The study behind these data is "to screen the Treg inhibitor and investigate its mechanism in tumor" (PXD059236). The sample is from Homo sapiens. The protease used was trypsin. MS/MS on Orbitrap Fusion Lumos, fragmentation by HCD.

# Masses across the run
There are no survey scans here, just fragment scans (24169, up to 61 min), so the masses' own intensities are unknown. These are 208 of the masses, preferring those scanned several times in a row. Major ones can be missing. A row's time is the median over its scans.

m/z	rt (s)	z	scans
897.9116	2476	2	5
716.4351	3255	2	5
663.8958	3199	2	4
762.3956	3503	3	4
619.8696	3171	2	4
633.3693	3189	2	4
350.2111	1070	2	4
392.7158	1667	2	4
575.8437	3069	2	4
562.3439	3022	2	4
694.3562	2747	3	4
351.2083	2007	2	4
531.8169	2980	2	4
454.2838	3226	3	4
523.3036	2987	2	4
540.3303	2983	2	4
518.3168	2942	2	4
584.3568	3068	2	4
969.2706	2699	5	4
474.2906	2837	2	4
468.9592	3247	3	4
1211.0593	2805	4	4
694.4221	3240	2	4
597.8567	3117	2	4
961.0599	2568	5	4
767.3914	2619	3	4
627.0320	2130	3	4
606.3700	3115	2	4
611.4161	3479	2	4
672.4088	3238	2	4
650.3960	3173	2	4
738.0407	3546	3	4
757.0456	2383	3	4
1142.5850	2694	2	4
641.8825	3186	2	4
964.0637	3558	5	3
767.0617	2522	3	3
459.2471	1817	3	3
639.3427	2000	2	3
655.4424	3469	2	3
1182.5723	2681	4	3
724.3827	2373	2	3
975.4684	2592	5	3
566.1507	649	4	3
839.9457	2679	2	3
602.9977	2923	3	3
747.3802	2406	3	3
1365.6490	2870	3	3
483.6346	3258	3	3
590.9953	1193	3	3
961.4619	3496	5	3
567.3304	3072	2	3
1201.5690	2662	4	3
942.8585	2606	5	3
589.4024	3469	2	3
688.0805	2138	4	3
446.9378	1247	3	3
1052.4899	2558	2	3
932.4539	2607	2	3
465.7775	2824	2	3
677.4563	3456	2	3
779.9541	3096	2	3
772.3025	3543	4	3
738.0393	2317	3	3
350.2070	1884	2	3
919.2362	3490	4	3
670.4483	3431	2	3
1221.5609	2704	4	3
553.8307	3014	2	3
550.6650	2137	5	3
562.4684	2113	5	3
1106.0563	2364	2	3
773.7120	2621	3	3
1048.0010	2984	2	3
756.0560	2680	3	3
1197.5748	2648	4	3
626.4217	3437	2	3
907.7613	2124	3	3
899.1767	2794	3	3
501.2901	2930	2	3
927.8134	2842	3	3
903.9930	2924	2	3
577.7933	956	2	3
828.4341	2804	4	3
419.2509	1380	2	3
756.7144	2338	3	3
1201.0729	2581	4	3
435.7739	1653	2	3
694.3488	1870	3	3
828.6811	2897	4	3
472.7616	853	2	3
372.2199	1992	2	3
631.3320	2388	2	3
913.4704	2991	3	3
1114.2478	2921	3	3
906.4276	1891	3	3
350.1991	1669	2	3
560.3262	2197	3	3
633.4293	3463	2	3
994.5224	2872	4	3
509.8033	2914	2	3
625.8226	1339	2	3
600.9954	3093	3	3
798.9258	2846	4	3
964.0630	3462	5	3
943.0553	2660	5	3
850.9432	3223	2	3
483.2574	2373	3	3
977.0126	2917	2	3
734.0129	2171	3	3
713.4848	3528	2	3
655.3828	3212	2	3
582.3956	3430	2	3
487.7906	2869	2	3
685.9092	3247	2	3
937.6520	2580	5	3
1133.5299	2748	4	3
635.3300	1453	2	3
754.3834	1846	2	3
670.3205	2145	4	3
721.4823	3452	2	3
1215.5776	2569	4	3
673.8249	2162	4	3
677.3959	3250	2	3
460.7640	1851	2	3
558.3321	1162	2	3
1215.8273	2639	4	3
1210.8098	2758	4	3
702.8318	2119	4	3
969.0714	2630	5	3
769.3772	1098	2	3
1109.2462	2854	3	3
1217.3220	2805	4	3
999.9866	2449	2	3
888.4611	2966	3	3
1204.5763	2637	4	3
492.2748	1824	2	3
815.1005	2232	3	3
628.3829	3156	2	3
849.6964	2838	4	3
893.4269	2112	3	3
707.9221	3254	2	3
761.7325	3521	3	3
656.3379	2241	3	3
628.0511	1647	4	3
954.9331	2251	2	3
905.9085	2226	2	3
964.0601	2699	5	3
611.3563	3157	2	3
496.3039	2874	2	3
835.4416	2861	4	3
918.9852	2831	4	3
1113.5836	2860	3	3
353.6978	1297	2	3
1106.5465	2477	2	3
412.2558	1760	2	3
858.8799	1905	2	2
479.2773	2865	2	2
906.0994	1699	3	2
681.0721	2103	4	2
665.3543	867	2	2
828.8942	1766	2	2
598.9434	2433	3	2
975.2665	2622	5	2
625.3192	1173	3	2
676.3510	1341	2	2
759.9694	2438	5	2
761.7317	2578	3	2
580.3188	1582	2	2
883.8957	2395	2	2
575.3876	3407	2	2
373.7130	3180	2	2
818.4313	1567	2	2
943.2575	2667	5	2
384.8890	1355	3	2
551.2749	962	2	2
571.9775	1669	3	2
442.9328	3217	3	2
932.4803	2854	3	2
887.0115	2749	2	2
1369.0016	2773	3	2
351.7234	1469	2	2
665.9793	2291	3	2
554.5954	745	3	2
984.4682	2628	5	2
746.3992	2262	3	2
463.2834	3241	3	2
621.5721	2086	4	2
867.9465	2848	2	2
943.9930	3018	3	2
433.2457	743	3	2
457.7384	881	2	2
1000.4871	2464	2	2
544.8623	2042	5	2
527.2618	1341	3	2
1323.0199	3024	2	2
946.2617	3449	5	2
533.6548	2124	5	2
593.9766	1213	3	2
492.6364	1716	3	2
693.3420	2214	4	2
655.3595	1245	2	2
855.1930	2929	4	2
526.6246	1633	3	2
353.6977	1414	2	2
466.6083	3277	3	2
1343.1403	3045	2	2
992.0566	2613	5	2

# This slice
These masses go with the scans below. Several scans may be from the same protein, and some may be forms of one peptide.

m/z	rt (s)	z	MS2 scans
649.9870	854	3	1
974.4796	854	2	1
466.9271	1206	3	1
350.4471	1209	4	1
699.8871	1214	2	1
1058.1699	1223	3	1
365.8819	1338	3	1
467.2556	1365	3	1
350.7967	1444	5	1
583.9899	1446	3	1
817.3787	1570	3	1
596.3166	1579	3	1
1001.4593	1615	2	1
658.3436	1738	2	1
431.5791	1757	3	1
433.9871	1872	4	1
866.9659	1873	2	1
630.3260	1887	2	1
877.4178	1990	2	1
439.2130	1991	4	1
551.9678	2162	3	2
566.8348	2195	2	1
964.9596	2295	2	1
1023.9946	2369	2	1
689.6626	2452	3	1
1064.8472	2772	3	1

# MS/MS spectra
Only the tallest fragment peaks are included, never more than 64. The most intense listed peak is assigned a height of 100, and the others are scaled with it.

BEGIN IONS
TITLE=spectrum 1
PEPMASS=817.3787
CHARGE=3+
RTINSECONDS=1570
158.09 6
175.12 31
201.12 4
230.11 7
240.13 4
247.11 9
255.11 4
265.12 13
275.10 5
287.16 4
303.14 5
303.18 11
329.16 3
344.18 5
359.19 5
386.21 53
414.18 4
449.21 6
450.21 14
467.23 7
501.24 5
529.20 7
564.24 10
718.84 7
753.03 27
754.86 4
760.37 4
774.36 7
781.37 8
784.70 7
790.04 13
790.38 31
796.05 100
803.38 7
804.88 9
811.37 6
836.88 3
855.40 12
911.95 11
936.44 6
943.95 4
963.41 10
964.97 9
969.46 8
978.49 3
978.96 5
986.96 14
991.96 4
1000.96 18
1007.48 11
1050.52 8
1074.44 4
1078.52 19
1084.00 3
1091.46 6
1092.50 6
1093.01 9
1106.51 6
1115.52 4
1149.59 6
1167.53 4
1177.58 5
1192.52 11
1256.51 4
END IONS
Best match: EYRDLTTAGAVTQC[+57.0215]YRDM[+15.9949]GAR - good
Protein: Large ribosomal subunit protein eL20 (RPL18A, Q02543)
Ions assigned: 158.09 (y1-NH3+), 175.12 (y1+), 230.11 (int(TAG)), 265.12 (a2+), 275.10 (b2-H2O+), 303.18 (y3+), 386.21 (y4-CH4SO+), 449.21 (b3+), 450.21 (y4+), 501.24 (y5-CH4SO+), 564.24 (b4+), 774.36 (y20+++), 796.05 (p-CH4SO+++), 804.88 (y15-CH4SO++), 811.37 (p-H2O+++), 836.88 (y15++), 911.95 (y17-CH4SO++), 943.95 (y17++), 991.96 (b17-H2O++), 1000.96 (b17++), 1007.48 (b9+), 1050.52 (a10+), 1078.52 (b10+), 1149.59 (a11+), 1177.58 (b11+), 1256.51 (y10-NH3+)

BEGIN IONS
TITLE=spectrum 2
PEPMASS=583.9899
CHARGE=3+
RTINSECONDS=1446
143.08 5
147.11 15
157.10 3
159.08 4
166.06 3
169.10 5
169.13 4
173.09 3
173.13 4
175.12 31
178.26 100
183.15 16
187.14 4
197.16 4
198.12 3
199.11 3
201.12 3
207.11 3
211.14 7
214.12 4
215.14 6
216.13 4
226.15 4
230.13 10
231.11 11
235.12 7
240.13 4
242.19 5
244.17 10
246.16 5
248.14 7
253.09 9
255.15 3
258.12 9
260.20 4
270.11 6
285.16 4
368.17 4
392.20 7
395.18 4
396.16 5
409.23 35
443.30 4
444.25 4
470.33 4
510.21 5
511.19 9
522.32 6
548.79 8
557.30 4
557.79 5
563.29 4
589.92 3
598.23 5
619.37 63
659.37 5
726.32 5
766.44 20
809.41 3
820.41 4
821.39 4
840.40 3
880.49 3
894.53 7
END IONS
Best match: QFHDSKIKFPLPHR - good
Protein: Large ribosomal subunit protein eL20 (RPL18A, Q02543)
Ions assigned: 175.12 (y1+), 248.14 (a2+), 258.12 (b2-H2O+), 392.20 (y3-NH3+), 395.18 (b3-H2O+), 396.16 (b3-NH3+), 409.23 (y3+), 444.25 (int(DSKI)), 510.21 (b4-H2O+), 511.19 (b4-NH3+), 522.32 (y4+), 557.30 (b9-H2O++), 557.79 (b9-NH3++), 598.23 (b5-NH3+), 619.37 (y5+), 726.32 (b6-NH3+), 766.44 (y6+), 894.53 (y7+)

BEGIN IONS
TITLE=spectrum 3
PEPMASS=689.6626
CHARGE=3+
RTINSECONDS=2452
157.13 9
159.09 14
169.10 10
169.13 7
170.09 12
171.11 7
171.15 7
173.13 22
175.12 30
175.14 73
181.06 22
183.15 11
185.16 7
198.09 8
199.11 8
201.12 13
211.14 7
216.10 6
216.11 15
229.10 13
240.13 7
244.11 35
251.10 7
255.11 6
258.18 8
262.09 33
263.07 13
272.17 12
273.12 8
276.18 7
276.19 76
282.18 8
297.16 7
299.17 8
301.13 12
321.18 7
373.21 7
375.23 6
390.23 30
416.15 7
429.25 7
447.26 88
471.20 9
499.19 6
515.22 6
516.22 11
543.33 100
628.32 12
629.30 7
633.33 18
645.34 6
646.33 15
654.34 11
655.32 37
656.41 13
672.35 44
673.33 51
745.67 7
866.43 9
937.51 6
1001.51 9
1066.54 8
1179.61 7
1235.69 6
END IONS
Best match: NM[+15.9949]VDYHLIM[+31.9898]DMIPAISR - speculative / NM[+15.9949]VDYHLIMDM[+31.9898]IPAISR - speculative
The doubt is over which residue is modified.
Protein: RNA cytidine acetyltransferase (NAT10, Q9H0A0), if the peptide is right
Ions assigned (first sequence): 175.12 (y1+), 198.09 (b2-CH4SO+), 262.09 (b2+), 272.17 (y5++), 297.16 (b3-CH4SO+), 375.23 (y3+), 429.25 (y4-NH3+), 543.33 (y5+), 656.41 (y6+)

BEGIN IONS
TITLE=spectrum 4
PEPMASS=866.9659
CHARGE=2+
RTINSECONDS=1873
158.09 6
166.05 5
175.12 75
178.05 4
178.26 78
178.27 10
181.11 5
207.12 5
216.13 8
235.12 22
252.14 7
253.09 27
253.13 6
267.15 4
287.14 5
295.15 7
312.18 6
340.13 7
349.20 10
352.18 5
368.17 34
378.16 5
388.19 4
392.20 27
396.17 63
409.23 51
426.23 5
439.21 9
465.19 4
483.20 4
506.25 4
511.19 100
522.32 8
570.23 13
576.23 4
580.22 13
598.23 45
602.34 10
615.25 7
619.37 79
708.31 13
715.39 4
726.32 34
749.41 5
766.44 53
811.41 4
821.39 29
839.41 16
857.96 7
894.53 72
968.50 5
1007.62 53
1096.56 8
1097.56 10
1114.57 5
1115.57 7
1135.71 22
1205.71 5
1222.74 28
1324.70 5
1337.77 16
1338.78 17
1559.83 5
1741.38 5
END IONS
Against scan 2, the neutral mass is about 17.03 Da lighter. Shared peaks include that scan's y1+, y3+, y4+, y5+, y6+ and y7+.
Best match: [-17.0265]-QFHDSKIKFPLPHR - firm
Protein: Large ribosomal subunit protein eL20 (RPL18A, Q02543)
Ions assigned: 158.09 (y1-NH3+), 175.12 (y1+), 207.12 (int(PH-CO)), 216.13 (int(SK)), 235.12 (int(PH)), 253.09 (int(HD)), 295.15 (y2-NH3+), 312.18 (y2+), 340.13 (int(HDS)), 368.17 (a3+), 378.16 (b3-H2O+), 392.20 (y3-NH3+), 396.17 (b3+), 409.23 (y3+), 483.20 (a4+), 511.19 (b4+), 522.32 (y4+), 570.23 (a5+), 580.22 (b5-H2O+), 598.23 (b5+), 602.34 (y5-NH3+), 619.37 (y5+), 708.31 (b6-H2O+), 726.32 (b6+), 749.41 (y6-NH3+), 766.44 (y6+), 811.41 (a7+), 821.39 (b7-H2O+), 839.41 (b7+), 857.96 (p-H2O++), 894.53 (y7+), 1007.62 (y8+), 1096.56 (b9-H2O+), 1097.56 (b9-H2O+ isotope), 1114.57 (b9+), 1115.57 (b9+ isotope), 1135.71 (y9+), 1205.71 (y10-NH3+), 1222.74 (y10+), 1324.70 (b11+), 1337.77 (y11+), 1338.78 (y11+ isotope)

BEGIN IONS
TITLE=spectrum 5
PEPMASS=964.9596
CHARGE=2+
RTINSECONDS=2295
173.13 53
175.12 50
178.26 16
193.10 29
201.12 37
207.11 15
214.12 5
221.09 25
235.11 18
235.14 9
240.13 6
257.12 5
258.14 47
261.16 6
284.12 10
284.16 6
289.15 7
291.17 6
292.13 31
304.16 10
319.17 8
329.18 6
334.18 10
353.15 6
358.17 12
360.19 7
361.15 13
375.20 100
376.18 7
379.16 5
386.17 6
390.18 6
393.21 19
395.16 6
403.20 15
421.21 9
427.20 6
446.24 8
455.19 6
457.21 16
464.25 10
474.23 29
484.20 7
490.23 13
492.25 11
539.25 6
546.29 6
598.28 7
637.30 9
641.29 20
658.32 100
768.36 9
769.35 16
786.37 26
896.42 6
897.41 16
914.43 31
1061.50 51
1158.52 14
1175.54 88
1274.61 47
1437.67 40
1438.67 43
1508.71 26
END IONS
Best match: SLGYAYVNFQQPADAER - firm
Protein: Polyadenylate-binding protein 1 (PABPC1, P11940) (or a close relative)
Ions assigned: 173.13 (a2+), 175.12 (y1+), 193.10 (int(GY-CO)), 201.12 (b2+), 207.11 (int(YA-CO)), 214.12 (int(VN)), 221.09 (int(GY)), 235.11 (int(YA)), 240.13 (b3-H2O+), 257.12 (int(QQ)), 258.14 (b3+), 284.12 (int(PAD)), 292.13 (int(GYA)), 304.16 (y2+), 334.18 (int(LGY)), 358.17 (y3-NH3+), 375.20 (y3+), 390.18 (int(NFQ)), 393.21 (a4+), 403.20 (b4-H2O+), 421.21 (b4+), 455.19 (int(GYAY)), 464.25 (a5+), 474.23 (b5-H2O+), 484.20 (int(PADAE)), 490.23 (y4+), 492.25 (b5+), 637.30 (b6-H2O+), 641.29 (y6-NH3+), 658.32 (y6+), 768.36 (y7-H2O+), 769.35 (y7-NH3+), 786.37 (y7+), 896.42 (y8-H2O+), 897.41 (y8-NH3+), 914.43 (y8+), 1061.50 (y9+), 1158.52 (y10-NH3+), 1175.54 (y10+), 1274.61 (y11+), 1437.67 (y12+), 1438.67 (y12+ isotope), 1508.71 (y13+)

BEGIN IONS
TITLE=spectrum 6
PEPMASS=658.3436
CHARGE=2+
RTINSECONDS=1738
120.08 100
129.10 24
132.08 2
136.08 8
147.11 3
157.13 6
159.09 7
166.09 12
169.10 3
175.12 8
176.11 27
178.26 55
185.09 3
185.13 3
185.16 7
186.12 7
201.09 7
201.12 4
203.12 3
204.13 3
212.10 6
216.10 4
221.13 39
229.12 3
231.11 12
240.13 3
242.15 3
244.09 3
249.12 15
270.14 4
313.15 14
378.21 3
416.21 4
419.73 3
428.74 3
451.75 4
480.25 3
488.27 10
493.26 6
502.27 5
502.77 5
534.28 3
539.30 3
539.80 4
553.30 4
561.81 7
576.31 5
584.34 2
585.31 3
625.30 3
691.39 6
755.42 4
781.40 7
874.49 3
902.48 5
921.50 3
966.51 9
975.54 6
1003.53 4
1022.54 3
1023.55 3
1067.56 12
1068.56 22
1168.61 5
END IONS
Best match: FTTK[+57.0215]RPNTFF - good
Protein: Large ribosomal subunit protein eL20 (RPL18A, Q02543)
Ions assigned: 120.08 (Imm-F), 166.09 (y1+), 212.10 (int(PN)), 216.10 (int(NT)), 221.13 (a2+), 231.11 (b2-H2O+), 249.12 (b2+), 313.15 (y2+), 451.75 (b7++), 493.26 (b8-H2O++), 502.27 (b8++), 502.77 (b8++ isotope), 534.28 (y8++), 625.30 (y5+), 691.39 (b5+), 781.40 (y6+), 874.49 (a7+), 902.48 (b7+), 966.51 (y7+), 975.54 (a8+), 1003.53 (b8+), 1067.56 (y8+), 1168.61 (y9+)

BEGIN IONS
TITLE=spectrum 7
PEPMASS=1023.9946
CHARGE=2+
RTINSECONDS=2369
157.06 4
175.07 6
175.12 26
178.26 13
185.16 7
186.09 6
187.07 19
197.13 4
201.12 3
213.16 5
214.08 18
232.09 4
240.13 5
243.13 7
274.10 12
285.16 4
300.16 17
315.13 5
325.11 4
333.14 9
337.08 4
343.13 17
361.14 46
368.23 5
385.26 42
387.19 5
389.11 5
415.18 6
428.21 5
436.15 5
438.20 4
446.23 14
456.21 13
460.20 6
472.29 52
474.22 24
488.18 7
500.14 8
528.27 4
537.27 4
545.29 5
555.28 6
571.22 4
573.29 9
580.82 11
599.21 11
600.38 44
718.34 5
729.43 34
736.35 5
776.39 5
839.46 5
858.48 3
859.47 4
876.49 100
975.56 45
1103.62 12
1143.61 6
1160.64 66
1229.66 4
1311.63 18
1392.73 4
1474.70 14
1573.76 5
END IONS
Best match: SSGEIVYC[+47.9847]GQVFEKSPLR - good
Protein: Large ribosomal subunit protein eL20 (RPL18A, Q02543)
Ions assigned: 157.06 (b2-H2O+), 175.07 (b2+), 175.12 (y1+), 185.16 (int(IV-CO)), 186.09 (int(GQ)), 187.07 (int(GE)), 213.16 (int(IV)), 214.08 (b3-H2O+), 232.09 (b3+), 243.13 (int(EI)), 274.10 (int(SGE)), 285.16 (int(GQV)), 300.16 (int(GEI)), 333.14 (a4+), 337.08 (int(C[+47.9847]GQ)), 343.13 (b4-H2O+), 361.14 (b4+), 368.23 (y3-NH3+), 385.26 (y3+), 387.19 (int(SGEI)), 436.15 (int(C[+47.9847]GQV)), 446.23 (a5+), 456.21 (b5-H2O+), 472.29 (y4+), 474.22 (b5+), 500.14 (int(YC[+47.9847]GQ)), 545.29 (a6+), 555.28 (b6-H2O+), 573.29 (b6+), 580.82 (y10++), 600.38 (y5+), 718.34 (b7-H2O+), 729.43 (y6+), 736.35 (b7+), 858.48 (y7-H2O+), 859.47 (y7-NH3+), 876.49 (y7+), 975.56 (y8+), 1103.62 (y9+), 1143.61 (y10-NH3+), 1160.64 (y10+), 1311.63 (y11+), 1474.70 (y12+), 1573.76 (y13+)

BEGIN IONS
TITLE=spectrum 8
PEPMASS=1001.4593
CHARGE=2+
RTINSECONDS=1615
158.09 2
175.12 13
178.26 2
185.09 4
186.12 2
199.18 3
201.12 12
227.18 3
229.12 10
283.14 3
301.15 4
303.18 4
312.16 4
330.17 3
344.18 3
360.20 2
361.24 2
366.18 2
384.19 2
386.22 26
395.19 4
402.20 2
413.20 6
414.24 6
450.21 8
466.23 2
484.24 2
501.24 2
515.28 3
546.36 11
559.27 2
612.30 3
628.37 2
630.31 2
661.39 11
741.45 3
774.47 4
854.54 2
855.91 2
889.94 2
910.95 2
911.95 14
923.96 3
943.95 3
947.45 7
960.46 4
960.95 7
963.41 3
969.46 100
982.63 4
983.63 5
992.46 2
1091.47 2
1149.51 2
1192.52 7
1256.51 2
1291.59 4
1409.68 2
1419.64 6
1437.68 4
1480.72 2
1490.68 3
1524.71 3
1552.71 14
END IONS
Compared with scan 1, the neutral mass is about 448.21 Da lighter. The peaks in common include that scan's y1+, y3+, y4+ and y17++. Shifted by that mass: that scan's b9+ to 559.27 (b6+ here), b10+ to 630.31 (b7+ here).
Best match: DLTTAGAVTQC[+57.0215]YRDM[+15.9949]GAR - firm
Protein: Large ribosomal subunit protein eL20 (RPL18A, Q02543)
Ions assigned: 158.09 (y1-NH3+), 175.12 (y1+), 201.12 (a2+), 229.12 (b2+), 301.15 (int(TAGA)), 303.18 (y3+), 312.16 (b3-H2O+), 330.17 (b3+), 386.22 (y4-CH4SO+), 413.20 (b4-H2O+), 450.21 (y4+), 484.24 (b5-H2O+), 501.24 (y5-CH4SO+), 559.27 (b6+), 612.30 (b7-H2O+), 630.31 (b7+), 911.95 (y17-CH4SO++), 943.95 (y17++), 969.46 (p-CH4SO++), 992.46 (p-H2O++), 1256.51 (y10-NH3+), 1409.68 (a13+), 1437.68 (b13+), 1524.71 (a14+), 1552.71 (b14+)

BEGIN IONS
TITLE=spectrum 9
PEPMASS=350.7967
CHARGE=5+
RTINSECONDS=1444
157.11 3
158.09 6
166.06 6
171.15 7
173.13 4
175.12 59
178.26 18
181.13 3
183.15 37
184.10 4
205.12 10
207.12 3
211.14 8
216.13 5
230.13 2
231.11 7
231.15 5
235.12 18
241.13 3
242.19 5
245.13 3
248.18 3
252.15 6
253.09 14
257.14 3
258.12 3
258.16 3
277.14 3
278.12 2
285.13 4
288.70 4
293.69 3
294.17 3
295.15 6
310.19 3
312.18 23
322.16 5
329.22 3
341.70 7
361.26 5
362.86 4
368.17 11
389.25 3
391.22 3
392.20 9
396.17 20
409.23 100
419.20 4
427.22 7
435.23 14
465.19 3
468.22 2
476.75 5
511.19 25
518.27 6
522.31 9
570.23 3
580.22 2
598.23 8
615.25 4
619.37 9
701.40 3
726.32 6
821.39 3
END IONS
The same neutral mass as scan 2, in a different charge state and at about the same time. Recurring here: scan 2's y1+, y3+, y4+ and y5+.
Best match: QFHDSKIKFPLPHR - good
Protein: Large ribosomal subunit protein eL20 (RPL18A, Q02543)
Ions assigned: 157.11 (y1-H2O+), 158.09 (y1-NH3+), 175.12 (y1+), 183.15 (int(PL-CO)), 205.12 (y3++), 207.12 (int(PH-CO)), 211.14 (int(PL)), 216.13 (int(SK)), 235.12 (int(PH)), 242.19 (int(KI)), 245.13 (int(FP)), 253.09 (int(HD)), 257.14 (int(FH-CO)), 258.12 (b2-H2O+), 285.13 (int(FH)), 294.17 (y2-H2O+), 295.15 (y2-NH3+), 310.19 (y5++), 312.18 (y2+), 329.22 (int(SKI)), 389.25 (int(IKF)), 391.22 (y3-H2O+), 392.20 (y3-NH3+), 396.17 (b3-NH3+), 409.23 (y3+), 468.22 (int(HDSK)), 511.19 (b4-NH3+), 522.31 (y4+), 598.23 (b5-NH3+), 615.25 (b5+), 619.37 (y5+), 726.32 (b6-NH3+)

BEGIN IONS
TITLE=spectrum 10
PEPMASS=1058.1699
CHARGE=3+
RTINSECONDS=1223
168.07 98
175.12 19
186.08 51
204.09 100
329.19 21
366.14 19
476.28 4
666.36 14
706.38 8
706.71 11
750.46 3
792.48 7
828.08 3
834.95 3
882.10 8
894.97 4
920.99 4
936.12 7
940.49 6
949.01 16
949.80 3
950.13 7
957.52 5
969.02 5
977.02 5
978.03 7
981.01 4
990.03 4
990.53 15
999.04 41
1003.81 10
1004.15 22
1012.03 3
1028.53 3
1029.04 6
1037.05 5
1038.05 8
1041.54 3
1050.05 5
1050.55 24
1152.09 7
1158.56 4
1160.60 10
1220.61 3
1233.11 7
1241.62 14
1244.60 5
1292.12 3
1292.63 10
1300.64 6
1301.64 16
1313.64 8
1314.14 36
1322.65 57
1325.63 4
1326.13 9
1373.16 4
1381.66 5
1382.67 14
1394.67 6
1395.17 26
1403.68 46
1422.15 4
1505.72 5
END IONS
Best match: TARPPLREQQFN[+1257.4494]STIR isolated at M+1 - good
Ions assigned: 168.07 (HexNAc-2H2O), 175.12 (y1+), 186.08 (HexNAc-H2O), 204.09 (HexNAc), 329.19 (b3+), 366.14 (HexHexNAc), 476.28 (y4+), 706.38 (Y1+++), 706.71 (Y1+++ isotope), 792.48 (b7+), 828.08 (Y3+++), 882.10 (Y4+++), 936.12 (Y5+++), 957.52 (Y0++), 1160.60 (b10-NH3+), 1241.62 (Y3++), 1322.65 (Y4++), 1403.68 (Y5++)

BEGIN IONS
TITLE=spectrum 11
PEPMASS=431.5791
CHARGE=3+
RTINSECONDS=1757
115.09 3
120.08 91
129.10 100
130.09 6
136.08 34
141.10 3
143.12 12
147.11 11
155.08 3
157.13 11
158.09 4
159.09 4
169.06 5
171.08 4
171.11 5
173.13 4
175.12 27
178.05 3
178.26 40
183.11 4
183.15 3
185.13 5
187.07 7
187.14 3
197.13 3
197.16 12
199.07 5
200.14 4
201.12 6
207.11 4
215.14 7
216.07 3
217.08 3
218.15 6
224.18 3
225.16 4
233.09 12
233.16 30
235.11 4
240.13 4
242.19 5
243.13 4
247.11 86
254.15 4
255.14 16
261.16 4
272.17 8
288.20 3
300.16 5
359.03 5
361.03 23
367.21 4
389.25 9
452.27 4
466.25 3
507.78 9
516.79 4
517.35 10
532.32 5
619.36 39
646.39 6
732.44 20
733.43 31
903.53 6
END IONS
Best match: FIEGISEKTLR - firm
Protein: RNA cytidine acetyltransferase (NAT10, Q9H0A0)
Ions assigned: 120.08 (Imm-F), 158.09 (y1-NH3+), 175.12 (y1+), 233.16 (a2+), 261.16 (b2+), 288.20 (y2+), 300.16 (int(IEG)), 367.21 (y6++), 389.25 (y3+), 452.27 (y8++), 507.78 (y9-H2O++), 516.79 (y9++), 517.35 (y4+), 646.39 (y5+), 733.43 (y6+), 903.53 (y8+)

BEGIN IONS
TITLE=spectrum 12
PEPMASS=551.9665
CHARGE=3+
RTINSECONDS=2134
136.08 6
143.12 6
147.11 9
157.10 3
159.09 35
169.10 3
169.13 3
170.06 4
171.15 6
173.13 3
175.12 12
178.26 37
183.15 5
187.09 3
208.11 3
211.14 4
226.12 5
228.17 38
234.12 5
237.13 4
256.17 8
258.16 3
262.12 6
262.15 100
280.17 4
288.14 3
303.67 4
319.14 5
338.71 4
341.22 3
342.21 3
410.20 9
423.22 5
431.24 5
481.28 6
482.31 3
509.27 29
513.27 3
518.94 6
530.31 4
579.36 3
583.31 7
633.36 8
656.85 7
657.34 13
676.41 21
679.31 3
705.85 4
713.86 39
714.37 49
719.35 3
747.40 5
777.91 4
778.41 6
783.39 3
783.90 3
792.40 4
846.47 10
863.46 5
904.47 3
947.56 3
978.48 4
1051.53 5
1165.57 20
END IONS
Best match: VKNFGIWLRYDSR - firm
Protein: Large ribosomal subunit protein eL20 (RPL18A, Q02543)
Ions assigned: 136.08 (Imm-Y), 159.09 (Imm-W), 175.12 (y1+), 211.14 (b2-NH3+), 228.17 (b2+), 234.12 (int(NF-CO)), 262.12 (int(NF)), 262.15 (y2+), 319.14 (int(NFG)), 342.21 (b3+), 518.94 (y12+++), 583.31 (y9++), 656.85 (y10++), 679.31 (y5-NH3+), 713.86 (y11++), 714.37 (y11++ isotope), 777.91 (y12++), 778.41 (y12++ isotope), 792.40 (y6-NH3+), 978.48 (y7-NH3+)

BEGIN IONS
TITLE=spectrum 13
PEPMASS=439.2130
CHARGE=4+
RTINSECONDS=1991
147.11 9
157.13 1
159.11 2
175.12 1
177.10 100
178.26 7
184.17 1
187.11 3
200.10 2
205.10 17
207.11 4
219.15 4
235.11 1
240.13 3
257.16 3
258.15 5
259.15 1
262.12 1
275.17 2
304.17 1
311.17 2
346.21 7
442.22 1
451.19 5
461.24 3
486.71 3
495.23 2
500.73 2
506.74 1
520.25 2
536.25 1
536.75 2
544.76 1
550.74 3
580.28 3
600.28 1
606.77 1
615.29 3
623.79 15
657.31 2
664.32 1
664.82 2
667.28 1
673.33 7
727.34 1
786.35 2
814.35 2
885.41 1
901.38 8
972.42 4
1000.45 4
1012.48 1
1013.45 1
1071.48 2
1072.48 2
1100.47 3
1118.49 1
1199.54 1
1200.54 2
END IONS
Best match: GFGFVSFERHEDAQK - firm
Protein: Polyadenylate-binding protein 1 (PABPC1, P11940) (or a close relative)
Ions assigned: 147.11 (y1+), 159.11 (int(VS-CO)), 177.10 (a2+), 187.11 (int(VS)), 200.10 (int(AQ)), 205.10 (b2+), 207.11 (int(SF-CO)), 235.11 (int(SF)), 257.16 (y2-H2O+), 258.15 (y2-NH3+), 262.12 (b3+), 275.17 (y2+), 304.17 (int(GFV)), 346.21 (y3+), 442.22 (y7++), 461.24 (y4+), 506.74 (y8++), 520.25 (int(SFER)), 580.28 (y9++), 615.29 (y10-NH3++), 623.79 (y10++), 664.32 (y11-H2O++), 664.82 (y11-NH3++), 673.33 (y11++), 727.34 (y6+), 1012.48 (y8+)

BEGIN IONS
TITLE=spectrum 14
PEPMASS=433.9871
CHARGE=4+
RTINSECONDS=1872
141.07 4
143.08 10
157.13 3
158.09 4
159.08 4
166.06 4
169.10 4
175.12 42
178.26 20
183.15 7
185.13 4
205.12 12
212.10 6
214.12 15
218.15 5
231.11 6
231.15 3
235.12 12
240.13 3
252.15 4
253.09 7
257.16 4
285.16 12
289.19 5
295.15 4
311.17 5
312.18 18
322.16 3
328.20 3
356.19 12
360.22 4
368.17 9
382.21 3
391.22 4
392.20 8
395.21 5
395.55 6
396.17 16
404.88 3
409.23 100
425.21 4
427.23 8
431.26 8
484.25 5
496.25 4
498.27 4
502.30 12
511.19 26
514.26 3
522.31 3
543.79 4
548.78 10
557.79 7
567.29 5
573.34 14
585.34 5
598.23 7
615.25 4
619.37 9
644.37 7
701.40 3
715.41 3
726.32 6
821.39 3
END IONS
The same neutral mass as scan 4, in a different charge state and at about the same time. Shared peaks include that scan's b4+, b5+, b6+, y1+, y2+, y3+, y4+ and y5+.
Best match: [-17.0265]-QFHDSKIKFPLPHR - firm
Protein: Large ribosomal subunit protein eL20 (RPL18A, Q02543)
Ions assigned: 158.09 (y1-NH3+), 175.12 (y1+), 205.12 (y3++), 231.11 (a2+), 235.12 (int(PH)), 253.09 (int(HD)), 295.15 (y2-NH3+), 312.18 (y2+), 368.17 (a3+), 391.22 (y3-H2O+), 392.20 (y3-NH3+), 396.17 (b3+), 409.23 (y3+), 484.25 (b8++), 511.19 (b4+), 522.31 (y4+), 548.78 (b9-H2O++), 557.79 (b9++), 598.23 (b5+), 619.37 (y5+), 726.32 (b6+), 821.39 (b7-H2O+)

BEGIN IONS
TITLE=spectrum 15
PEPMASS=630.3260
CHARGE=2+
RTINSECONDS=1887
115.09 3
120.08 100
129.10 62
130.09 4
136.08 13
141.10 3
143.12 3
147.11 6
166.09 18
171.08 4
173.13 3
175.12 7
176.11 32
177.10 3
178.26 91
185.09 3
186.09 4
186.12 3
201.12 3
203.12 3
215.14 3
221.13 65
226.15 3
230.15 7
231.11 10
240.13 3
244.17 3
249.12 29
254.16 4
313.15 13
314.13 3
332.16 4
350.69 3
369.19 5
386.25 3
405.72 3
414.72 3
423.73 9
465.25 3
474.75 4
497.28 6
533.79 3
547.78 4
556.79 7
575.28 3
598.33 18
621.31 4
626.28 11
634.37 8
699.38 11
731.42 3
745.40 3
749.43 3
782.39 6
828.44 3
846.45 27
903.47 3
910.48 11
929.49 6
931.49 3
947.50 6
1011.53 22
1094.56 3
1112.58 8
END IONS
Relative to scan 6, the neutral mass is about 56.04 Da lighter. The peaks in common include scan 6's b2+, y1+ and y2+. Shifted by that mass, divided by the ion's charge: scan 6's b7+ to 846.45, b7++ to 423.73, b8+ to 947.50, y7+ to 910.48, y8+ to 1011.53.
Best match: FTTKRPN[+0.9840]TFF - firm
Protein: Large ribosomal subunit protein eL20 (RPL18A, Q02543)
Ions assigned: 120.08 (Imm-F), 166.09 (y1+), 221.13 (a2+), 230.15 (int(TK)), 231.11 (b2-H2O+), 249.12 (b2+), 254.16 (int(RP)), 313.15 (y2+), 314.13 (int(PN[+0.9840]T)), 332.16 (b3-H2O+), 369.19 (int(RPN[+0.9840])), 386.25 (int(TKR)), 414.72 (b7-H2O++), 423.73 (b7++), 465.25 (b8-H2O++), 497.28 (int(KRPN[+0.9840])), 547.78 (b9++), 556.79 (y9++), 621.31 (p-H2O++), 626.28 (y5+), 634.37 (b5+), 731.42 (b6+), 782.39 (y6+), 828.44 (b7-H2O+), 846.45 (b7+), 910.48 (y7+), 929.49 (b8-H2O+), 947.50 (b8+), 1011.53 (y8+), 1094.56 (b9+), 1112.58 (y9+)

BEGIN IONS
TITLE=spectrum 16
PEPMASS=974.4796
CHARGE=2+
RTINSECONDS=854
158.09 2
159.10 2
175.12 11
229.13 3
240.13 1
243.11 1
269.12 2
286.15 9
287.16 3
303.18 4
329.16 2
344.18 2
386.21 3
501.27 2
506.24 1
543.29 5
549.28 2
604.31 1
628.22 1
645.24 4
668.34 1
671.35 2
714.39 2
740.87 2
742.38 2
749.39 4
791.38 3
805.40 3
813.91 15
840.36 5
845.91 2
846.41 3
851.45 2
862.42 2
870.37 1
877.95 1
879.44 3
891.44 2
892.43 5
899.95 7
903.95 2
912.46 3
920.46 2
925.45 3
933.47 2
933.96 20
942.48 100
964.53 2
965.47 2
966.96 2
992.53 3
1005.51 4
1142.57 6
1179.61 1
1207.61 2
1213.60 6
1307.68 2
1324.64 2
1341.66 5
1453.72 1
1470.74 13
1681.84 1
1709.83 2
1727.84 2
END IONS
Best match: KEERQAHLTNQYM[+15.9949]QR - firm
Protein: Polyadenylate-binding protein 1 (PABPC1, P11940)
Ions assigned: 158.09 (y1-NH3+), 175.12 (y1+), 240.13 (b2-H2O+), 286.15 (y2-NH3+), 303.18 (y2+), 386.21 (y3-CH4SO+), 543.29 (b4+), 549.28 (y4-CH4SO+), 604.31 (b10++), 668.34 (b11++), 671.35 (b5+), 714.39 (a6+), 740.87 (b12-H2O++), 742.38 (b6+), 791.38 (y6-CH4SO+), 813.91 (y13-CH4SO++), 845.91 (y13++), 846.41 (y13++ isotope), 851.45 (a7+), 862.42 (b7-NH3+), 879.44 (b7+), 892.43 (y7-CH4SO+), 942.48 (p-CH4SO++), 964.53 (a8+), 965.47 (p-H2O++), 992.53 (b8+), 1005.51 (y8-CH4SO+), 1142.57 (y9-CH4SO+), 1207.61 (b10+), 1213.60 (y10-CH4SO+), 1341.66 (y11-CH4SO+), 1709.83 (b14-CH4SO+)

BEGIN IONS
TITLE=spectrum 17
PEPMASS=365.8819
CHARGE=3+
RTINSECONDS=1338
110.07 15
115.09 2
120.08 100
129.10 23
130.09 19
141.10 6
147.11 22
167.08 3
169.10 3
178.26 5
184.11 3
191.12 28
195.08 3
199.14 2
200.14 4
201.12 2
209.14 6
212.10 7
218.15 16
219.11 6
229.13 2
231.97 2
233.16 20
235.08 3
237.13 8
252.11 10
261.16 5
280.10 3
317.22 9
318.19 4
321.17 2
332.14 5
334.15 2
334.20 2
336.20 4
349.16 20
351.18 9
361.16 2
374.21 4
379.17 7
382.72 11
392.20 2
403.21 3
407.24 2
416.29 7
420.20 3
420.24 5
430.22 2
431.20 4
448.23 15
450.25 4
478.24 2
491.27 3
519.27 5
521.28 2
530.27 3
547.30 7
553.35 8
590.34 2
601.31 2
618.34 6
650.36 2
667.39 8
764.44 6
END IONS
Best match: IFAPNHVVAK - firm
Protein: Large ribosomal subunit protein eL20 (RPL18A, Q02543)
Ions assigned: 110.07 (Imm-H), 120.08 (Imm-F), 129.10 (y1-H2O+), 130.09 (y1-NH3+), 141.10 (int(AP-CO)), 147.11 (y1+), 169.10 (int(AP)), 184.11 (int(PN-CO)), 191.12 (int(FA-CO)), 199.14 (int(VV)), 200.14 (y2-H2O+), 201.12 (y2-NH3+), 209.14 (int(HV-CO)), 212.10 (int(PN)), 218.15 (y2+), 219.11 (int(FA)), 233.16 (a2+), 237.13 (int(HV)), 252.11 (int(NH)), 261.16 (b2+), 317.22 (y3+), 334.20 (y6++), 336.20 (int(HVV)), 349.16 (int(PNH)), 351.18 (int(NHV)), 374.21 (y7-NH3++), 382.72 (y7++), 407.24 (int(HVVA)), 416.29 (y4+), 420.20 (int(APNH)), 448.23 (int(PNHV)), 450.25 (int(NHVV)), 547.30 (int(PNHVV)), 553.35 (y5+), 618.34 (int(PNHVVA)), 650.36 (y6-NH3+), 667.39 (y6+), 764.44 (y7+)

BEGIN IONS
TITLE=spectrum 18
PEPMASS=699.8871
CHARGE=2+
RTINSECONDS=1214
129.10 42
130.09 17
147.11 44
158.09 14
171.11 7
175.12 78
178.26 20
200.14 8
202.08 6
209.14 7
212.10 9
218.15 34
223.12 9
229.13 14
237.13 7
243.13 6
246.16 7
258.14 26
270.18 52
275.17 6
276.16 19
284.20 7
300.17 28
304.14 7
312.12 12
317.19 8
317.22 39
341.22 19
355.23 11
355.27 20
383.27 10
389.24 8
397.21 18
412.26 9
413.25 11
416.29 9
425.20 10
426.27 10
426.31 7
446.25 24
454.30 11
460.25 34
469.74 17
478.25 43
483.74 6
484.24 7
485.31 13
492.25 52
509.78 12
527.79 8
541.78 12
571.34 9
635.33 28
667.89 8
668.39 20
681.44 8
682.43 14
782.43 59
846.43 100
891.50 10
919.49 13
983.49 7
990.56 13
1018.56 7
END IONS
Relative to scan 17, the neutral mass is about 303.14 Da heavier. Shared peaks include scan 17's y1+, y2+, y3+ and y4+.
Best match: M[+15.9949]RIFAPNHVVAK - firm
Protein: Large ribosomal subunit protein eL20 (RPL18A, Q02543)
Ions assigned: 129.10 (y1-H2O+), 130.09 (y1-NH3+), 147.11 (y1+), 200.14 (y2-H2O+), 218.15 (y2+), 270.18 (int(VVA)), 304.14 (b2+), 317.22 (y3+), 416.29 (y4+), 483.74 (b8-NH3++), 484.24 (b8-NH3++ isotope), 492.25 (b8++), 541.78 (b9++), 571.34 (b5-CH4SO+), 635.33 (b5+), 667.89 (p-CH4SO++), 668.39 (b6-CH4SO+), 782.43 (b7-CH4SO+), 846.43 (b7+), 919.49 (b8-CH4SO+), 983.49 (b8+), 1018.56 (b9-CH4SO+)

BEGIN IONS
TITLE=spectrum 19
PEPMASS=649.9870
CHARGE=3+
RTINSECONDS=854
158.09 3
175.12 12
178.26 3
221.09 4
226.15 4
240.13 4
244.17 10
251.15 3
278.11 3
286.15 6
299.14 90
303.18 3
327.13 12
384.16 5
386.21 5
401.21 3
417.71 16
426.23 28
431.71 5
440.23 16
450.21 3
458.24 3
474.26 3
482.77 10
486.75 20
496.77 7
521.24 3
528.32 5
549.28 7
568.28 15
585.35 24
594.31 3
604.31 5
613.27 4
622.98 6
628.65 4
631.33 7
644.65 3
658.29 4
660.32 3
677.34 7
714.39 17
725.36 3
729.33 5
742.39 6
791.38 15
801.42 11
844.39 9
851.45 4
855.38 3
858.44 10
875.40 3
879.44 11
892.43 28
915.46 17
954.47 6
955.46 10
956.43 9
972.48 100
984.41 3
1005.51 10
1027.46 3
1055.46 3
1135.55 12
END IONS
The same neutral mass as scan 16, at another charge and at about the same time. Shared peaks include scan 16's b6+, b7+, b10++, y1+ and y2+.
Best match: KEERQAHLTNQYM[+15.9949]QR - good
Protein: Polyadenylate-binding protein 1 (PABPC1, P11940)
Ions assigned: 158.09 (y1-NH3+), 175.12 (y1+), 240.13 (b2-H2O+), 286.15 (y2-NH3+), 303.18 (y2+), 386.21 (y3-CH4SO+), 431.71 (b7-NH3++), 440.23 (b7++), 450.21 (y3+), 496.77 (b8++), 549.28 (y4-CH4SO+), 604.31 (b10++), 613.27 (y4+), 628.65 (p-CH4SO+++), 677.34 (y5-CH4SO+), 714.39 (a6+), 725.36 (b6-NH3+), 742.39 (b6+), 791.38 (y6-CH4SO+), 851.45 (a7+), 855.38 (y6+), 879.44 (b7+), 892.43 (y7-CH4SO+), 956.43 (y7+), 1005.51 (y8-CH4SO+)

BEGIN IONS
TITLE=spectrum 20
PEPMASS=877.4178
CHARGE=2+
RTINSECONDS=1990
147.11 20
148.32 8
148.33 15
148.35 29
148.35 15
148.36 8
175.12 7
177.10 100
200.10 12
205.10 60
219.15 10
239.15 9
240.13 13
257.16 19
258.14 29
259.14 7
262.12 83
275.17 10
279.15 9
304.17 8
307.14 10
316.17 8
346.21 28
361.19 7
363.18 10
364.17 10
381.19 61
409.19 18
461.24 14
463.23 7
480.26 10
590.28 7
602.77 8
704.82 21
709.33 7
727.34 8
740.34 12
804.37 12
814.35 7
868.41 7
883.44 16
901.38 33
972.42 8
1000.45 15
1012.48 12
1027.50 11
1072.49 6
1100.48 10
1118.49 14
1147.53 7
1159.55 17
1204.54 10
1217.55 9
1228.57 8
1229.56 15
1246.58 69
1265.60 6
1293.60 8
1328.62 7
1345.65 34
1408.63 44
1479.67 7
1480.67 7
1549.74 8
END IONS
The same neutral mass as scan 13, in a different charge state and at about the same time. Shared peaks include scan 13's b2+, b3+, y1+, y2+, y3+, y4+, y6+ and y8+.
Best match: GFGFVSFERHEDAQK - firm
Protein: Polyadenylate-binding protein 1 (PABPC1, P11940) (or a close relative)
Ions assigned: 147.11 (y1+), 177.10 (a2+), 200.10 (int(AQ)), 205.10 (b2+), 257.16 (y2-H2O+), 258.14 (y2-NH3+), 262.12 (b3+), 275.17 (y2+), 304.17 (int(GFV)), 346.21 (y3+), 381.19 (a4+), 409.19 (b4+), 461.24 (y4+), 590.28 (y5+), 704.82 (b12++), 709.33 (y6-H2O+), 727.34 (y6+), 740.34 (b13++), 804.37 (b14++), 868.41 (p-H2O++), 883.44 (y7+), 1012.48 (y8+), 1027.50 (b9+), 1147.53 (b10-NH3+), 1159.55 (y9+), 1228.57 (y10-H2O+), 1229.56 (y10-NH3+), 1246.58 (y10+), 1265.60 (a11+), 1293.60 (b11+), 1328.62 (y11-NH3+), 1345.65 (y11+), 1408.63 (b12+), 1479.67 (b13+), 1480.67 (b13+ isotope), 1549.74 (y13+)

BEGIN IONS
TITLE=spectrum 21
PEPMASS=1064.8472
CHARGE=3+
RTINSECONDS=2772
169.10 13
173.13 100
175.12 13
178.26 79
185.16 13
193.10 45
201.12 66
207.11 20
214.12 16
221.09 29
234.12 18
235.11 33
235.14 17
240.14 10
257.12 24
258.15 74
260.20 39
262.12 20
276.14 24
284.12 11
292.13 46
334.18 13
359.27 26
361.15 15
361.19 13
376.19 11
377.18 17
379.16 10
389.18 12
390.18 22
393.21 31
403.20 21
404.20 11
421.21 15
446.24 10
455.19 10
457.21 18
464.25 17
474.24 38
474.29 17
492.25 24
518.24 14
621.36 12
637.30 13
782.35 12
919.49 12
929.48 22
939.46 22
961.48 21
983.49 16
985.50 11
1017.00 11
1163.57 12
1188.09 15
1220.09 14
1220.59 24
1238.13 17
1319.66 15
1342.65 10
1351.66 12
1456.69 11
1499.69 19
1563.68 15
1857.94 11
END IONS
Compared with scan 5, the neutral mass is about 1263.62 Da heavier. The peaks in common include that scan's b2+, b3+, b4+ and b5+.
Best match: SLGYAYVNFQQPADAERALDTM[+15.9949]NFDVIK - good
Protein: Polyadenylate-binding protein 1 (PABPC1, P11940) (or a close relative)
Ions assigned: 173.13 (a2+), 201.12 (b2+), 240.14 (b3-H2O+), 258.15 (b3+), 260.20 (y2+), 284.12 (int(PAD)), 292.13 (int(GYA)), 334.18 (int(LGY)), 359.27 (y3+), 361.19 (int(VNF)), 377.18 (int(YVN)), 390.18 (int(NFQ)), 393.21 (a4+), 403.20 (b4-H2O+), 404.20 (int(FQQ)), 421.21 (b4+), 455.19 (int(GYAY)), 464.25 (a5+), 474.24 (b5-H2O+), 474.29 (y4+), 492.25 (b5+), 518.24 (int(NFQQ)), 621.36 (y5+), 637.30 (b6-H2O+), 919.49 (y8-CH4SO+), 929.48 (y17-CH4SO++), 961.48 (y17++), 983.49 (y8+), 1017.00 (y18-NH3++), 1188.09 (y21-CH4SO++), 1220.09 (y21++), 1220.59 (y21++ isotope), 1342.65 (y23-NH3++), 1857.94 (y17-CH4SO+)

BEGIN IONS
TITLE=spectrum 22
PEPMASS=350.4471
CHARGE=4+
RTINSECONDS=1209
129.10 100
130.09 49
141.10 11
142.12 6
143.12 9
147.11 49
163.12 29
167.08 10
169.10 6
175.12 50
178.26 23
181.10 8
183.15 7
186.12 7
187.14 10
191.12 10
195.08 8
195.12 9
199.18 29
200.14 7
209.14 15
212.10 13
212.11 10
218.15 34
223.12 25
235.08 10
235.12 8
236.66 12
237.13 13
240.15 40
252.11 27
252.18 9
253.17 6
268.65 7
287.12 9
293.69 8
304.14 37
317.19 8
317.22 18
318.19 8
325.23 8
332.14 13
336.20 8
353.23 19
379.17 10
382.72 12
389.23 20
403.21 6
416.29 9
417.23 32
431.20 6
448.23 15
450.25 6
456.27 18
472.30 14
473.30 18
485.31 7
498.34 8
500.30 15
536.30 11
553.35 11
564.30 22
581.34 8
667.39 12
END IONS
Same neutral mass as scan 18, in a different charge state and at about the same time. Shared peaks include scan 18's b2+, y1+, y2+, y3+ and y4+.
Best match: M[+15.9949]RIFAPNHVVAK - firm
Protein: Large ribosomal subunit protein eL20 (RPL18A, Q02543)
Ions assigned: 129.10 (y1-H2O+), 130.09 (y1-NH3+), 147.11 (y1+), 200.14 (y2-H2O+), 218.15 (y2+), 240.15 (b2-CH4SO+), 287.12 (b2-NH3+), 304.14 (b2+), 317.22 (y3+), 336.20 (int(HVV)), 353.23 (b3-CH4SO+), 382.72 (y7++), 389.23 (a3+), 416.29 (y4+), 417.23 (b3+), 448.23 (int(PNHV)), 450.25 (int(NHVV)), 500.30 (b4-CH4SO+), 536.30 (a4+), 553.35 (y5+), 564.30 (b4+), 667.39 (y6+)

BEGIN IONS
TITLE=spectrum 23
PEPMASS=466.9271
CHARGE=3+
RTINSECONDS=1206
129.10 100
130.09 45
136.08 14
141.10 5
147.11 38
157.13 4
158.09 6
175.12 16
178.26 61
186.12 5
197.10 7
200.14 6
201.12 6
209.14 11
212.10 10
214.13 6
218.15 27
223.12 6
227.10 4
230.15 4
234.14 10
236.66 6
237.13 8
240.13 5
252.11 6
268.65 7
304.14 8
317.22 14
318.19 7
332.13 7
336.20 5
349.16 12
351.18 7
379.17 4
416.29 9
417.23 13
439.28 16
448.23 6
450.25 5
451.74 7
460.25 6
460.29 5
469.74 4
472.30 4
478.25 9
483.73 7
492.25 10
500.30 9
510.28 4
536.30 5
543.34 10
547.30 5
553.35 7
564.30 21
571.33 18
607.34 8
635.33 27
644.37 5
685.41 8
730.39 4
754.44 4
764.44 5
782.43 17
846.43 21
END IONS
Same neutral mass as scan 18, in a different charge state and at about the same time. Recurring here: that scan's b2+, b5+, b7+, b8++, y1+, y2+, y3+ and y4+.
Best match: M[+15.9949]RIFAPNHVVAK - firm
Protein: Large ribosomal subunit protein eL20 (RPL18A, Q02543)
Ions assigned: 129.10 (y1-H2O+), 130.09 (y1-NH3+), 147.11 (y1+), 200.14 (y2-H2O+), 201.12 (y2-NH3+), 218.15 (y2+), 304.14 (b2+), 317.22 (y3+), 336.20 (int(HVV)), 349.16 (int(PNH)), 351.18 (int(NHV)), 416.29 (y4+), 417.23 (b3+), 448.23 (int(PNHV)), 450.25 (int(NHVV)), 483.73 (b8-NH3++), 492.25 (b8++), 500.30 (b4-CH4SO+), 536.30 (a4+), 547.30 (int(PNHVV)), 553.35 (y5+), 564.30 (b4+), 571.33 (b5-CH4SO+), 607.34 (a5+), 635.33 (b5+), 764.44 (y7+), 782.43 (b7-CH4SO+), 846.43 (b7+)

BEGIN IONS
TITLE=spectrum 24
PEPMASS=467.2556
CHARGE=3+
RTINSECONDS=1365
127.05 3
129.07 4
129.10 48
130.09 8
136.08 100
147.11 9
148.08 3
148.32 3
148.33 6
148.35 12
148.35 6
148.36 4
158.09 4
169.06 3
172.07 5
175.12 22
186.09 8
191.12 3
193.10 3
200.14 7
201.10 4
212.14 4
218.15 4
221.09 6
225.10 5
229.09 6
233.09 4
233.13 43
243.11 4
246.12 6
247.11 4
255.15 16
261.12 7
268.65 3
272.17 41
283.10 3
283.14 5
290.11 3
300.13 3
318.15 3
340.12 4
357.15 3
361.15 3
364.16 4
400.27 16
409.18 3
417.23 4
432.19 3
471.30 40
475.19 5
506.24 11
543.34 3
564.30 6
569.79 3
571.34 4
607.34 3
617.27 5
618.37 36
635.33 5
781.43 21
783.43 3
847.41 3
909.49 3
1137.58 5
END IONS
Against scan 18, the neutral mass is about 0.99 Da heavier. Recurring here: that scan's b5+, y1+ and y2+. Moved by the same mass: that scan's b7+ to 847.41.
Best match: M[+15.9949]RIFAPN[+0.9840]HVVAK - tentative
Protein: Large ribosomal subunit protein eL20 (RPL18A, Q02543), if the peptide is right
Ions assigned: 129.10 (y1-H2O+), 130.09 (y1-NH3+), 147.11 (y1+), 200.14 (y2-H2O+), 218.15 (y2+), 417.23 (b3+), 564.30 (b4+), 571.34 (b5-CH4SO+), 607.34 (a5+), 635.33 (b5+), 847.41 (b7+)

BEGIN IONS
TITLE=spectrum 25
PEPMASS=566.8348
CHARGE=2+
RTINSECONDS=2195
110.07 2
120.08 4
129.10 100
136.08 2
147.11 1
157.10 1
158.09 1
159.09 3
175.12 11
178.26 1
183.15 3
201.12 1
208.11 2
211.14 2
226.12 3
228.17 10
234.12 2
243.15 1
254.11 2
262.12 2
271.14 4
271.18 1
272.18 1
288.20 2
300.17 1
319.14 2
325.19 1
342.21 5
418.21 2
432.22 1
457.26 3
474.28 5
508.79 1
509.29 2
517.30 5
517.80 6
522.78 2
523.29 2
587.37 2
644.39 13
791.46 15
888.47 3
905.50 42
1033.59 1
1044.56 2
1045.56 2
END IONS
Against scan 12, the neutral mass is about 521.22 Da lighter. The peaks in common include scan 12's b2+, b3+ and y1+. Shifted by that mass, divided by the ion's charge: that scan's y12++ to 517.30 (y8++ here).
Best match: VKNFGIWLR - firm
Protein: Large ribosomal subunit protein eL20 (RPL18A, Q02543)
Ions assigned: 120.08 (Imm-F), 158.09 (y1-NH3+), 159.09 (Imm-W), 175.12 (y1+), 211.14 (b2-NH3+), 228.17 (b2+), 234.12 (int(NF-CO)), 243.15 (int(KN)), 262.12 (int(NF)), 271.18 (y2-NH3+), 272.18 (int(IW-CO)), 288.20 (y2+), 300.17 (int(IW)), 319.14 (int(NFG)), 325.19 (b3-NH3+), 342.21 (b3+), 432.22 (int(NFGI)), 457.26 (y3-NH3+), 474.28 (y3+), 508.79 (y8-NH3++), 517.30 (y8++), 517.80 (y8++ isotope), 587.37 (y4+), 644.39 (y5+), 791.46 (y6+), 888.47 (y7-NH3+), 905.50 (y7+), 1033.59 (y8+)

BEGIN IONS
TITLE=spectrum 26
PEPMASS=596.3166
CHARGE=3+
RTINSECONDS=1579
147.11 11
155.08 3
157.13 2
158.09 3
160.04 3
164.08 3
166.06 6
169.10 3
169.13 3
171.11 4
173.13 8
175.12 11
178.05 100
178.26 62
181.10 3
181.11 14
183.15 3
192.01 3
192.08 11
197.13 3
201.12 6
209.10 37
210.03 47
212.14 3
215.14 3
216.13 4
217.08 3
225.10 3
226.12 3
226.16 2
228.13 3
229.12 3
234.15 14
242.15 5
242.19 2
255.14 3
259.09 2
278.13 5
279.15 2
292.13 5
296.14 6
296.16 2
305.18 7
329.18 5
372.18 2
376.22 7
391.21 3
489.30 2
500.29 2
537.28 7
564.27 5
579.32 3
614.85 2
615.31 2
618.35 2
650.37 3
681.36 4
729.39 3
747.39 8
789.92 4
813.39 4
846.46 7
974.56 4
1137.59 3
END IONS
Best match: AHSIQIM[+31.9898]KVEEIAASK - good
Protein: Large ribosomal subunit protein eL20 (RPL18A, Q02543)
Ions assigned: 147.11 (y1+), 181.11 (a2+), 209.10 (b2+), 216.13 (y2-H2O+), 234.15 (y2+), 278.13 (b3-H2O+), 296.14 (b3+), 305.18 (y3+), 329.18 (int(SIQ)), 372.18 (int(EEI)), 376.22 (y4+), 391.21 (b4-H2O+), 489.30 (y5+), 537.28 (b5+), 618.35 (y6+), 650.37 (b6+), 681.36 (y12-NH3++), 747.39 (y7+), 789.92 (y14++), 813.39 (b7+), 846.46 (y8+), 974.56 (y9+), 1137.59 (y10+)

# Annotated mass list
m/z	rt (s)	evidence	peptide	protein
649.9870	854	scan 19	KEERQAHLTNQYM[+15.9949]QR	PABPC1
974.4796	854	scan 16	KEERQAHLTNQYM[+15.9949]QR	PABPC1
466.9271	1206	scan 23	M[+15.9949]RIFAPNHVVAK	RPL18A
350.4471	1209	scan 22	M[+15.9949]RIFAPNHVVAK	RPL18A
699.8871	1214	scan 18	M[+15.9949]RIFAPNHVVAK	RPL18A
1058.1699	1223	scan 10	TARPPLREQQFN[+1257.4494]STIR isolated at M+1	-
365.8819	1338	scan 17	IFAPNHVVAK	RPL18A
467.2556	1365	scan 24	M[+15.9949]RIFAPN[+0.9840]HVVAK (uncertain)	RPL18A, if the peptide is right
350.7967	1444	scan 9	QFHDSKIKFPLPHR	RPL18A
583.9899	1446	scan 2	QFHDSKIKFPLPHR	RPL18A
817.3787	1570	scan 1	EYRDLTTAGAVTQC[+57.0215]YRDM[+15.9949]GAR	RPL18A
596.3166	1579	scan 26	AHSIQIM[+31.9898]KVEEIAASK	RPL18A
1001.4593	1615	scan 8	DLTTAGAVTQC[+57.0215]YRDM[+15.9949]GAR	RPL18A
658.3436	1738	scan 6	FTTK[+57.0215]RPNTFF	RPL18A
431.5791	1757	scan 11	FIEGISEKTLR	NAT10
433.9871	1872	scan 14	[-17.0265]-QFHDSKIKFPLPHR	RPL18A
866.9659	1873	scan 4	[-17.0265]-QFHDSKIKFPLPHR	RPL18A
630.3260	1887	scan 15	FTTKRPN[+0.9840]TFF	RPL18A
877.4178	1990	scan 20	GFGFVSFERHEDAQK	PABPC1 (or a close relative)
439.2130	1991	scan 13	GFGFVSFERHEDAQK	PABPC1 (or a close relative)
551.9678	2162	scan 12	VKNFGIWLRYDSR	RPL18A
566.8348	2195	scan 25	VKNFGIWLR	RPL18A
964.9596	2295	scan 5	SLGYAYVNFQQPADAER	PABPC1 (or a close relative)
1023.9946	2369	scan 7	SSGEIVYC[+47.9847]GQVFEKSPLR	RPL18A
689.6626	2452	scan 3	NM[+15.9949]VDYHLIM[+31.9898]DMIPAISR (only a guess)	NAT10, if the peptide is right
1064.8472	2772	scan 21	SLGYAYVNFQQPADAERALDTM[+15.9949]NFDVIK	PABPC1 (or a close relative)

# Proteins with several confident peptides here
- Scans 1, 2, 4, 6, 7, 8, 9, 12, 14, 15, 17, 18, 22, 23, 25 and 26: 10 peptides of Large ribosomal subunit protein eL20 (RPL18A, Q02543). These scans cover residues 30-41, 57-87, 96-116, 121-136, 144-157 and 167-176 of its 176 residues. Scan 24 may belong here too.
- Scans 5, 13, 16, 19, 20 and 21: 4 peptides of Polyadenylate-binding protein 1 (PABPC1, P11940). These scans cover residues 51-78, 232-246 and 371-385 of its 636 residues. 3 of the peptides could also come from a close relative.